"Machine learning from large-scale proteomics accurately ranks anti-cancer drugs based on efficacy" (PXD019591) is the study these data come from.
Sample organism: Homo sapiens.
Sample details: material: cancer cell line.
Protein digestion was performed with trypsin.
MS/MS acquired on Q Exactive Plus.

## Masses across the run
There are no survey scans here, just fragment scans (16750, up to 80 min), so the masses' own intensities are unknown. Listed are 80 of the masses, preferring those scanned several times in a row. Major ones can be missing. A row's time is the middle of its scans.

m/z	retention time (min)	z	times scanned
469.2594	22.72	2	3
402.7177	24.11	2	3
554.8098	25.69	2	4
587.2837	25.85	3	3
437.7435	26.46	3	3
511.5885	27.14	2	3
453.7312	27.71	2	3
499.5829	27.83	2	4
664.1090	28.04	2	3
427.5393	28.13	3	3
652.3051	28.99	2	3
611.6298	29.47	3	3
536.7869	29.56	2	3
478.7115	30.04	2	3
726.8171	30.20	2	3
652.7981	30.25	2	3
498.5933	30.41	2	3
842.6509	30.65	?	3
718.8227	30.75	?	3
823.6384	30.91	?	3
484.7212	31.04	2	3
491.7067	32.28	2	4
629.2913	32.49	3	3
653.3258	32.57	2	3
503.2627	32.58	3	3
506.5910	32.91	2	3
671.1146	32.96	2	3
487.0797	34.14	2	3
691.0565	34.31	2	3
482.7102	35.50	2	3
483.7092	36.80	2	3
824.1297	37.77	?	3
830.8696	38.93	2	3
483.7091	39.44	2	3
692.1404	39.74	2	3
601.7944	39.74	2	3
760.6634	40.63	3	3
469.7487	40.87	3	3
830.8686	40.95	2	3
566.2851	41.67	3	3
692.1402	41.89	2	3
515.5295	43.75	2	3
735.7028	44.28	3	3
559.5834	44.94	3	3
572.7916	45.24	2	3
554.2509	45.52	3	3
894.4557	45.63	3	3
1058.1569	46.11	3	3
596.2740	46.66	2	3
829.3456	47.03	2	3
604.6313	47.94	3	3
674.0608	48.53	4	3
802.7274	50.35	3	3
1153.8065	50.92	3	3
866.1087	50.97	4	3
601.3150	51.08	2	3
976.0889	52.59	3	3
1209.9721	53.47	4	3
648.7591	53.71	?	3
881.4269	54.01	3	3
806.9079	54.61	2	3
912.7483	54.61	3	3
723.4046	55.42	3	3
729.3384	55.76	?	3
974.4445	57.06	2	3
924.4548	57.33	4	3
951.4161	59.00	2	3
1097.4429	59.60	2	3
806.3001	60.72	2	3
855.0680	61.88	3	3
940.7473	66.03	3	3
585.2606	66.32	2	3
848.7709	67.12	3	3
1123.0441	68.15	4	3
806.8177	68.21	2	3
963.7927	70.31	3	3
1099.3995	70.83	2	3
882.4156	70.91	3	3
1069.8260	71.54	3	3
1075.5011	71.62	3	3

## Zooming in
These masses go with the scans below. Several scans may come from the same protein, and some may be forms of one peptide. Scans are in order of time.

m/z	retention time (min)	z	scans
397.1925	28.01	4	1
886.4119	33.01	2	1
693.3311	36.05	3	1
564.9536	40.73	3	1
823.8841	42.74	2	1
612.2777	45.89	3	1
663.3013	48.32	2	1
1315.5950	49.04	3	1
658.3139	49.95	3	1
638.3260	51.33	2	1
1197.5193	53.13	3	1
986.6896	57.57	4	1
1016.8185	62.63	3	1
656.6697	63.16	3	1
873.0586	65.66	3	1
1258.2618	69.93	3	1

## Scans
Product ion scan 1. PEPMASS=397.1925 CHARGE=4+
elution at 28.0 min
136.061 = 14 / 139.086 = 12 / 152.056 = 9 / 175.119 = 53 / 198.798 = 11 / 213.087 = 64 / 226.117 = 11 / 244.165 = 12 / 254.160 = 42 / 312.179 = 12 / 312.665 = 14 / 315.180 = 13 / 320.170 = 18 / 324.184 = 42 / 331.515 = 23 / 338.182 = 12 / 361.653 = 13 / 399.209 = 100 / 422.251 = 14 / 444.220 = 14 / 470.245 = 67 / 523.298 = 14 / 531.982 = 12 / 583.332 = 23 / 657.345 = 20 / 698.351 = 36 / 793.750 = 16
Peak annotations: y(1) +R (175.119), y(2) +H (312.179), y(3) +S (399.209), y(4) +A (470.245), y(5) +L (583.332), y(6) +D (698.351), b(2) +PR (254.160), b(4) +PA (422.251), b(5) +T (523.298), b(13)-H3PO4++ (657.345), internal-PD (213.087)
Best hit: PRPATS(ph)TPDLASHR
Estimated confidence: low
Lower-ranked matches: PRPATST(ph)PDLASHR, low
These differ only in where the modification sits.
Source protein: Tyrosine-protein phosphatase non-receptor type 14 (PTPN14, Q15678)

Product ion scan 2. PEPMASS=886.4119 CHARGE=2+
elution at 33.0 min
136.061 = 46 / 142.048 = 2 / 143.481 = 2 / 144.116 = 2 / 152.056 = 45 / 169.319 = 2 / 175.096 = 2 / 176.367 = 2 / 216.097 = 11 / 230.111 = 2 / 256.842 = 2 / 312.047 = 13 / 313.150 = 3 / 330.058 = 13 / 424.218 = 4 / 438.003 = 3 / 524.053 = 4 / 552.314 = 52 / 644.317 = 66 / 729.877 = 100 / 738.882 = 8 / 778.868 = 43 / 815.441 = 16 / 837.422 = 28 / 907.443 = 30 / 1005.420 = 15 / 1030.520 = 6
Peak annotations: y(6) (644.317), y(9) +PPS(ph) (1005.420), y(14)++ (778.868), b(2) +TN (216.097), b(3) +P (313.150), y(9)-H3PO4 (907.443), y(14)-H3PO4++ (729.877), b(8)-NH3++ (424.218), parent-H3PO4++ (837.422), internal-TQ (230.111), internal-PPTQK (552.314)
Best hit: TNPPTQKPPS(ph)PPMSGR
Estimated confidence: fairly high
Source protein: Abl interactor 1 (ABI1, Q8IZP0)

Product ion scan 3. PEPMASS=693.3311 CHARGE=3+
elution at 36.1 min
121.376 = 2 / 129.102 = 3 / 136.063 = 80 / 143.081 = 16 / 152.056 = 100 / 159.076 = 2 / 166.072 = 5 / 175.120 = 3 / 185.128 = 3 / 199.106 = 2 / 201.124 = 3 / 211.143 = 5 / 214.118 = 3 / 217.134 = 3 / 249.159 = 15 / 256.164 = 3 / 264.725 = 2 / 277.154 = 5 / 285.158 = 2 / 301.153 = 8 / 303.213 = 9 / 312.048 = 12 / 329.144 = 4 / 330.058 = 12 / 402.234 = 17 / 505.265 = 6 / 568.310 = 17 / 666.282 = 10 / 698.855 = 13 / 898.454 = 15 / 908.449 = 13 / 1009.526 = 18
Peak annotations: y(4) (402.234), y(6) +PS(ph) (666.282), b(2) +AA (143.081), b(3) +L (256.164), y(1)-H2O (129.102), y(6)-H3PO4 (568.310), y(10)-H3PO4 (1009.526), y(10)-H3PO4++ (505.265), y(15)-H3PO4++ (698.855), internal-GGV (214.118), internal-GGVA (285.158), internal-ASAA (301.153), internal-DGGV (329.144)
Best hit: AALDGGVASAASPESKPS(ph)PGTK
Estimated confidence: fairly high
Source protein: Beta/gamma crystallin domain-containing protein 1 (CRYBG1, Q9Y4K1)

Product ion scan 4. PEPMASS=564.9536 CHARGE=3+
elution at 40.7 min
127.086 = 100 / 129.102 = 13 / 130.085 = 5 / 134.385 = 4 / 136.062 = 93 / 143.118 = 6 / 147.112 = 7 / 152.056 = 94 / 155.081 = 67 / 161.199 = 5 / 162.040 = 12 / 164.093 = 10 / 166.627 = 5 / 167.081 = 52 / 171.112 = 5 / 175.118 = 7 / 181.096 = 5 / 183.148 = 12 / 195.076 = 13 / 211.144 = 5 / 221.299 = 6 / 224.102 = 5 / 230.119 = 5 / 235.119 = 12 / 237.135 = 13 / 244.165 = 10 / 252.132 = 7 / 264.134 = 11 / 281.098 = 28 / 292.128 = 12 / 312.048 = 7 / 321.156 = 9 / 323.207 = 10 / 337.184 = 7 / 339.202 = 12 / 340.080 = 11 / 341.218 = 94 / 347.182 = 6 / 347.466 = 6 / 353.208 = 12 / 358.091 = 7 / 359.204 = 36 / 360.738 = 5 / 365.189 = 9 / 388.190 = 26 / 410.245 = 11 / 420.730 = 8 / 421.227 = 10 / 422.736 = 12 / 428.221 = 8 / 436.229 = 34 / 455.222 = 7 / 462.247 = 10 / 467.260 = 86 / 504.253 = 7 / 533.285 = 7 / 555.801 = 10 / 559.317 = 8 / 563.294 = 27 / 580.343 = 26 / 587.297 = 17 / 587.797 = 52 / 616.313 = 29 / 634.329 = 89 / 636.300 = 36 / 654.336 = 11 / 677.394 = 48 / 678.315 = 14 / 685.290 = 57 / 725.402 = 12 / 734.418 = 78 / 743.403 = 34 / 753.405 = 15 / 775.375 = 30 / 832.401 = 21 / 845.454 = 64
Peak annotations: y(1) +K (147.112), y(2) +P (244.165), y(3) +P (341.218), y(3)++ (171.112), y(6) +LGS(ph) (678.315), y(7) +P (775.375), y(7)++ (388.190), y(8) +G (832.401), b(5) (563.294), b(6) +A (634.329), y(1)-H2O (129.102), y(1)-NH3 (130.085), y(3)-H2O (323.207), y(5)-H3PO4 (467.260), y(6)-H3PO4 (580.343), y(7)-H3PO4 (677.394), y(7)-H3PO4++ (339.202), y(8)-H3PO4 (734.418), b(2)-H2O (181.096), b(6)-H2O (616.313), b(11)-H2O++ (555.801), internal-HVQA (436.229), internal-PHVQ (462.247), internal-PHVQA (533.285)
Best hit: TPHVQAVQGPLGS(ph)PPK
Estimated confidence: high
Source protein: Plectin (PLEC, Q15149)

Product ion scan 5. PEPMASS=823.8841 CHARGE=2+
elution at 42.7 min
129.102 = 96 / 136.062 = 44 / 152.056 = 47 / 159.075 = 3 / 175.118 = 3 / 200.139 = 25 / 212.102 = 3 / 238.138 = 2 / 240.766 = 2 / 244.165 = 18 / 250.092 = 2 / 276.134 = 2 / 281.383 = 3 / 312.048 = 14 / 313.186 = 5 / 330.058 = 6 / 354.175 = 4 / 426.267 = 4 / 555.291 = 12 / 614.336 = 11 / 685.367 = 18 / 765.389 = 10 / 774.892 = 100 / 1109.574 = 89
Peak annotations: nothing assigned
Best hit: no reliable match

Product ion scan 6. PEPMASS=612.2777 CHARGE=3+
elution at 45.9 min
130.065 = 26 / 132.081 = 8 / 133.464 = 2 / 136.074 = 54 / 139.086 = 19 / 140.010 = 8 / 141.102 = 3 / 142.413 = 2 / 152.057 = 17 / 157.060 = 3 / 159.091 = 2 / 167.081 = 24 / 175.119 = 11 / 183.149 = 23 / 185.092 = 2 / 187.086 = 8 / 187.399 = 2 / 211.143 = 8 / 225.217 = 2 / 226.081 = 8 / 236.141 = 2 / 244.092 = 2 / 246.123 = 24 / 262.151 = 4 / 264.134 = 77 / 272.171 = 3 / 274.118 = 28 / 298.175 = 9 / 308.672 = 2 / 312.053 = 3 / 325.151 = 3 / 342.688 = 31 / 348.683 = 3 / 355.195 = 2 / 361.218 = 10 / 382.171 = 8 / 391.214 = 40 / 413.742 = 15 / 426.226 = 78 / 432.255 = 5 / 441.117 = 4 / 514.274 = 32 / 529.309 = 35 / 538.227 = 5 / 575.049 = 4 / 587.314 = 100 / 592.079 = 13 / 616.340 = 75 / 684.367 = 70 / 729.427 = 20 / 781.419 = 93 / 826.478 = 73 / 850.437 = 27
Peak annotations: y(1) +R (175.119), y(2) +S (262.151), y(3) +V (361.218), y(4) +A (432.255), y(5) +P (529.309), y(6) +S (616.340), y(6)++ (308.672), y(7) +I (729.427), y(8) +P (826.478), y(8)++ (413.742), b(2)-H3PO4 (157.060), b(3)-H3PO4 (244.092), internal-PIS (298.175), internal-SPAV (355.195), Imm-Y (136.074)
Best hit: SS(ph)SVGSSSSYPISPAVSR
Estimated confidence: very low
Lower-ranked matches: S(ph)SSVGSSSSYPISPAVSR, very low; SSS(ph)VGSSSSYPISPAVSR, very low; SSSVGS(ph)SSSYPISPAVSR, very low
These differ only in where the modification sits.
Source protein: Plectin (PLEC, Q15149), if the peptide is right

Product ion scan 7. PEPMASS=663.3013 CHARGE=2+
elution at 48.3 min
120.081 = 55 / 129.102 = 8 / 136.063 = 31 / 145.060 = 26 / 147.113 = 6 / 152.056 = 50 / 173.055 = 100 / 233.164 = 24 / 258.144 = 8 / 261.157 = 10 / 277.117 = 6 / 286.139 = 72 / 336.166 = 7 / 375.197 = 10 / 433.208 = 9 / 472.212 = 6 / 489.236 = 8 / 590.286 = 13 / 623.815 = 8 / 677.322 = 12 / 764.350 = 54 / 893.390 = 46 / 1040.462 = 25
Peak annotations: y(1) +K (147.113), y(2) +N (261.157), y(3) +N (375.197), y(4) +N (489.236), y(5) +T (590.286), y(6) +S (677.322), y(7) +S (764.350), y(8) +E (893.390), y(9) +F (1040.462), b(1) +(carb)-E (173.055), b(2) +L (286.139), b(3) +F (433.208), y(1)-H2O (129.102), y(4)-NH3 (472.212), a(1) (145.060), a(2) (258.144), internal-FE (277.117), Imm-F (120.081)
Best hit: (carb)-ELFESSTNNNK
Estimated confidence: fairly high
Source protein: Unconventional myosin-VI (MYO6, Q9UM54)

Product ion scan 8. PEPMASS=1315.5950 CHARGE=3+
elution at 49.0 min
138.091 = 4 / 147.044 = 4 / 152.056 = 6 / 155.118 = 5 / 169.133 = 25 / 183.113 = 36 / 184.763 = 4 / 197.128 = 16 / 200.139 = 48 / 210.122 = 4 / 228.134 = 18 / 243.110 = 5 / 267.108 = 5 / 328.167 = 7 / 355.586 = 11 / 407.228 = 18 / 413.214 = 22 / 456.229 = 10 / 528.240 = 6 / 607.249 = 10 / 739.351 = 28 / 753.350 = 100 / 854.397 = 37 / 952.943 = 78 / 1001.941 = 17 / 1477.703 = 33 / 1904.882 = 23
Peak annotations: y(3) +HEK (413.214), y(4) +D (528.240), y(6) +PQ (753.350), y(7) +T (854.397), y(13) (1477.703), y(13)++ (739.351), y(18)++ (1001.941), b(2) +QV (228.134), y(18)-H3PO4 (1904.882), y(18)-H3PO4++ (952.943), b(2)-H2O (210.122), b(4)-NH3 (407.228), a(2) (200.139), internal-VP-CO (169.133), internal-VP (197.128), internal-QN (243.110), internal-HE (267.108), internal-PVM (328.167), internal-PVMQ (456.229), internal-PQDHE (607.249)
Best hit: QVPVMQGTGMQGASIQGGSQPGGFS(ph)PGQNQVTPQDHEK
Estimated confidence: low
Source protein: Cleavage stimulation factor subunit 2 (CSTF2, P33240), if the peptide is right

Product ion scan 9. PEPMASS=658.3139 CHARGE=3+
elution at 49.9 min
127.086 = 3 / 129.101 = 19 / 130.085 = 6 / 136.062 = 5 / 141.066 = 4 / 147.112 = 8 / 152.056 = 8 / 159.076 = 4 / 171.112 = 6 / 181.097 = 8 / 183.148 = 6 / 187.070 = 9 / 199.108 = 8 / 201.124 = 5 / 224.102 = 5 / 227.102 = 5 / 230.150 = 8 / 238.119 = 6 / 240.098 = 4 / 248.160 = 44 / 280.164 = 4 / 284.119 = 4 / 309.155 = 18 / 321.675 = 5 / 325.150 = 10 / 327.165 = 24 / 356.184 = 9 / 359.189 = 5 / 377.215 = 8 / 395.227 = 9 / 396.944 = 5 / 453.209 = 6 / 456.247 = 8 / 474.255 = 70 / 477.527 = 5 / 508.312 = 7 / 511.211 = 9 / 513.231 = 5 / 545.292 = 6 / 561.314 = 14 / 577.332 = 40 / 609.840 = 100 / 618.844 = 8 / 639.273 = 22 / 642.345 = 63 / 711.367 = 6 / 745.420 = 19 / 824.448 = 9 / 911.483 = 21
Peak annotations: y(1) +K (147.112), y(2) +T (248.160), y(4) +PE (474.255), y(5) +A (545.292), y(6) +P (642.345), y(6)++ (321.675), b(2) +AD (187.070), y(1)-H2O (129.101), y(1)-NH3 (130.085), y(2)-H2O (230.150), y(3)-H2O (359.189), y(4)-H2O (456.247), y(7)-H3PO4 (711.367), y(7)-H3PO4++ (356.184), y(8)-H3PO4 (824.448), y(9)-H3PO4 (911.483), y(11)-H3PO4++ (561.314), y(12)-H3PO4++ (609.840), b(6)-H2O (511.211), b(7)-H2O (639.273), a(2) (159.076), internal-PT-CO (171.112), internal-PT-H2O (181.097), internal-PT (199.108), internal-LS (201.124), internal-PE (227.102), internal-PTQ-H2O (309.155), internal-PTQ (327.165), internal-PPLS (395.227), internal-PPLSL (508.312)
Best hit: ADSGPTQPPLSLS(ph)PAPETK
Estimated confidence: high
Source protein: Protein transport protein Sec16A (SEC16A, O15027)

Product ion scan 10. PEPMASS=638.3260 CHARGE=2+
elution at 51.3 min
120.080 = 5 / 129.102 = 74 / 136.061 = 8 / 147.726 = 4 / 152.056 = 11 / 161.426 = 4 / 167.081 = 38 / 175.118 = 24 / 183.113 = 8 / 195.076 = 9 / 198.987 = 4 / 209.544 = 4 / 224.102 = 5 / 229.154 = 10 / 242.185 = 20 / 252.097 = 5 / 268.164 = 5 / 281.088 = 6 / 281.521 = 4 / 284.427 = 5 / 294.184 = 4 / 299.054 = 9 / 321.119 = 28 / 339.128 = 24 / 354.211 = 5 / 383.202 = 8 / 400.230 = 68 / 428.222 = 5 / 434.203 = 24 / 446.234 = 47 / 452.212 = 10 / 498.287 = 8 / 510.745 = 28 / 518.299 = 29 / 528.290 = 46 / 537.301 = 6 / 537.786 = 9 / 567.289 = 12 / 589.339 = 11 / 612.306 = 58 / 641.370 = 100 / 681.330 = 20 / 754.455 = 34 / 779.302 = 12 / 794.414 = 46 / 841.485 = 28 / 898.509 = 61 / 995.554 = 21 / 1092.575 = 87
Peak annotations: y(1) +R (175.118), y(3) +PQ (400.230), y(4) +Q (528.290), y(5) +I (641.370), y(6) +I (754.455), y(7) +S (841.485), y(8) +G (898.509), y(9) +P (995.554), y(9)++ (498.287), b(2) +LS(ph) (281.088), y(3)-NH3 (383.202), b(2)-H3PO4 (183.113), b(6)-H3PO4 (537.301), parent-H3PO4++ (589.339)
Best hit: LS(ph)PGSIIQPQR
Estimated confidence: high
Source protein: Nuclear receptor corepressor 2 (NCOR2, Q9Y618)

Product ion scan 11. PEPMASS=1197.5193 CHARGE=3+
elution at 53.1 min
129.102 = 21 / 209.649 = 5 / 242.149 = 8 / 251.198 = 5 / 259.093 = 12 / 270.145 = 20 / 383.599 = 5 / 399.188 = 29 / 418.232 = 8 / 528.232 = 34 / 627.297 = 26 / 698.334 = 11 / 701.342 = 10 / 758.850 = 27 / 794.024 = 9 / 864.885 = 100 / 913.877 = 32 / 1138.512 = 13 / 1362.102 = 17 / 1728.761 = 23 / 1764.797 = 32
Peak annotations: y(4) (418.232), y(17)++ (913.877), b(3) +(ac)-AGV (270.145), b(4) +E (399.188), b(5) +E (528.232), b(6) +V (627.297), b(7) +A (698.334), b(18) (1764.797), y(1)-H2O (129.102), y(7)-H3PO4 (701.342), y(15)-H3PO4++ (758.850), y(17)-H3PO4 (1728.761), y(17)-H3PO4++ (864.885), a(3) (242.149), internal-EE (259.093)
Best hit: (ac)-AGVEEVAASGSHLNGDLDPDDREEGAAST(ph)AEEAAK
Estimated confidence: low
Lower-ranked matches: (ac)-AGVEEVAASGSHLNGDLDPDDREEGAAS(ph)TAEEAAK, low
These differ only in where the modification sits.
Source protein: Methionine aminopeptidase 2 (METAP2, P50579)

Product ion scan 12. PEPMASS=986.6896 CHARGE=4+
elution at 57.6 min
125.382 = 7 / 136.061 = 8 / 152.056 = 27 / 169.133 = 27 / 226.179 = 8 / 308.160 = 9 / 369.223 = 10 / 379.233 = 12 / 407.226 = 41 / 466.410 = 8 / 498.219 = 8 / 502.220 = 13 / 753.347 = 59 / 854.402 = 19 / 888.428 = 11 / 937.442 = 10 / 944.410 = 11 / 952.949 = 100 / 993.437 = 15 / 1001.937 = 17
Peak annotations: y(6) (753.347), y(7) +T (854.402), y(18)++ (1001.937), b(3) +(pyro)-QVP (308.160), b(4) +V (407.226), y(17)-H2O++ (944.410), y(18)-H3PO4++ (952.949), y(18)-NH3++ (993.437), a(4) (379.233)
Best hit: (pyro)-QVPVMQGTGM(ox)QGASIQGGSQPGGFS(ph)PGQNQVTPQDHEK
Estimated confidence: low
Lower-ranked matches: (pyro)-QVPVM(ox)QGTGMQGASIQGGSQPGGFS(ph)PGQNQVTPQDHEK, very low
These differ only in where the modification sits.
Source protein: Cleavage stimulation factor subunit 2 (CSTF2, P33240), if the peptide is right

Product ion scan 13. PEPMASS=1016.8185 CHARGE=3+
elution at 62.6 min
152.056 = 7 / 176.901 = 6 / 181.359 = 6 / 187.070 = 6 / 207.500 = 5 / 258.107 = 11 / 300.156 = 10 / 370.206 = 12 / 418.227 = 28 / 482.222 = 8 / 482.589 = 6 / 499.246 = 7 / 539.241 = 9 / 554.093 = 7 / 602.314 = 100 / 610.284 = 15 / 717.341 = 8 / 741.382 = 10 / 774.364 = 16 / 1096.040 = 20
Peak annotations: y(4) (418.227), y(6) +PS (602.314), y(7) +D (717.341), y(8) +G (774.364), b(2) +EG (187.070), b(3) +L (300.156), b(7) (741.382), b(5)-H2O (539.241), b(6)-H2O (610.284), internal-EQ (258.107), internal-PSGK (370.206)
Best hit: EGLEQALPSGKPSS(ph)PVELDLFGDPSPSSK
Estimated confidence: low
Lower-ranked matches: EGLEQALPS(ph)GKPSSPVELDLFGDPSPSSK, very low; EGLEQALPSGKPS(ph)SPVELDLFGDPSPSSK, very low
These differ only in where the modification sits.
Source protein: Epsin-3 (EPN3, Q9H201)

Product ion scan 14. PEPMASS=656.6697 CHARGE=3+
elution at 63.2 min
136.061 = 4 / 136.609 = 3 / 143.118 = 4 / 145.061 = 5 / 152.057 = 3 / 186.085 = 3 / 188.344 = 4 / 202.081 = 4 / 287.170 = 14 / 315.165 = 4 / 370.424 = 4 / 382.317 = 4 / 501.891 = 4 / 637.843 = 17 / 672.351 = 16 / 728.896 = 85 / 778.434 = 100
Peak annotations: y(10)++ (637.843), b(2) +SG (145.061), b(3) +G (202.081), b(4) +I (315.165), y(11)-H3PO4++ (672.351), y(12)-H3PO4++ (728.896), y(13)-H3PO4++ (778.434), a(4) (287.170)
Best hit: SGGIVIS(ph)PFRLEELTNR
Estimated confidence: fairly high
Source protein: Coiled-coil domain-containing protein 6 (CCDC6, Q16204)

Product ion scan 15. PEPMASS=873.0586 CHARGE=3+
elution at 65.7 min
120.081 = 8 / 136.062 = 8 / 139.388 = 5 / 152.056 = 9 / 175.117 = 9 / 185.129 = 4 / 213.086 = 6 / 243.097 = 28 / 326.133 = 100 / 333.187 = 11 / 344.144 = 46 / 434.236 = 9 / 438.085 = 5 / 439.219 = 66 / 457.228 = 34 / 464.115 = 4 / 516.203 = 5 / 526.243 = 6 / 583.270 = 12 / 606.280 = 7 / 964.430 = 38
Peak annotations: y(1) +R (175.117), y(3) +GT (333.187), y(4) +T (434.236), b(2) +(ac)-AE (243.097), b(3) +T (344.144), b(4) +L (457.228), y(10)-H3PO4 (964.430), b(3)-H2O (326.133), b(4)-H2O (439.219), b(6)-H2O (583.270), internal-AL (185.129)
Best hit: (ac)-AETLSGLGDSGAAGAAALSSAS(ph)SETGTR
Estimated confidence: very low
Lower-ranked matches: (ac)-AETLSGLGDSGAAGAAALSSASS(ph)ETGTR, very low; (ac)-AETLSGLGDSGAAGAAALSS(ph)ASSETGTR, very low; (ac)-AETLSGLGDSGAAGAAALS(ph)SASSETGTR, very low
These differ only in where the modification sits.
Source protein: Scaffold attachment factor B1 (SAFB, Q15424)

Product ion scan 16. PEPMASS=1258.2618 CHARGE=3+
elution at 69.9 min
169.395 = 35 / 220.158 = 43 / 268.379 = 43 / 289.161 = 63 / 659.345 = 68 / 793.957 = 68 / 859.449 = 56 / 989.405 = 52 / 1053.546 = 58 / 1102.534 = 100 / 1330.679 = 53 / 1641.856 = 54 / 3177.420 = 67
Peak annotations: y(2) +NR (289.161), y(5) +EQL (659.345), y(7) +SI (859.449), y(9) +DQ (1102.534), y(11) +DI (1330.679), y(14) +PTL (1641.856), y(20)-H3PO4++ (1053.546)
Best hit: FPGDQVVNGAGPELSTGPS(ph)PGSPTLDIDQSIEQLNR
Estimated confidence: very low
Lower-ranked matches: FPGDQVVNGAGPELSTGPSPGS(ph)PTLDIDQSIEQLNR, very low; FPGDQVVNGAGPELS(ph)TGPSPGSPTLDIDQSIEQLNR, very low
These differ only in where the modification sits.
Source protein: Tensin-3 (TNS3, Q68CZ2), if the peptide is right

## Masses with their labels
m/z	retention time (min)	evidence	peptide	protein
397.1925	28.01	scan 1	PRPATS(ph)TPDLASHR (site uncertain)	PTPN14
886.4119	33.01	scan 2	TNPPTQKPPS(ph)PPMSGR	ABI1
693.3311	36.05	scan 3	AALDGGVASAASPESKPS(ph)PGTK	CRYBG1
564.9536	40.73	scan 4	TPHVQAVQGPLGS(ph)PPK	PLEC
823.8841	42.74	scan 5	unassigned	-
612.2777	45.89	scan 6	SS(ph)SVGSSSSYPISPAVSR (only a guess)	PLEC, if the peptide is right
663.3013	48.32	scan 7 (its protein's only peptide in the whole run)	(carb)-ELFESSTNNNK	MYO6 (rests on one peptide)
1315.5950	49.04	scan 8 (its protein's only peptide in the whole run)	QVPVMQGTGMQGASIQGGSQPGGFS(ph)PGQNQVTPQDHEK (uncertain)	CSTF2, if the peptide is right (rests on one peptide)
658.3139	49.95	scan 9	ADSGPTQPPLSLS(ph)PAPETK	SEC16A
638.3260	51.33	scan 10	LS(ph)PGSIIQPQR	NCOR2
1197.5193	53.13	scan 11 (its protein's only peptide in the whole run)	(ac)-AGVEEVAASGSHLNGDLDPDDREEGAAST(ph)AEEAAK (site uncertain)	METAP2 (rests on one peptide)
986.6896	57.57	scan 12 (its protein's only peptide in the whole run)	(pyro)-QVPVMQGTGM(ox)QGASIQGGSQPGGFS(ph)PGQNQVTPQDHEK (only a guess)	CSTF2, if the peptide is right (rests on one peptide)
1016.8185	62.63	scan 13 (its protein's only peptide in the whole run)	EGLEQALPSGKPSS(ph)PVELDLFGDPSPSSK (site uncertain)	EPN3 (rests on one peptide)
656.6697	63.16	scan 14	SGGIVIS(ph)PFRLEELTNR	CCDC6
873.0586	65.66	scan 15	(ac)-AETLSGLGDSGAAGAAALSSAS(ph)SETGTR (site uncertain)	SAFB
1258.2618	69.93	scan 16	FPGDQVVNGAGPELSTGPS(ph)PGSPTLDIDQSIEQLNR (only a guess)	TNS3, if the peptide is right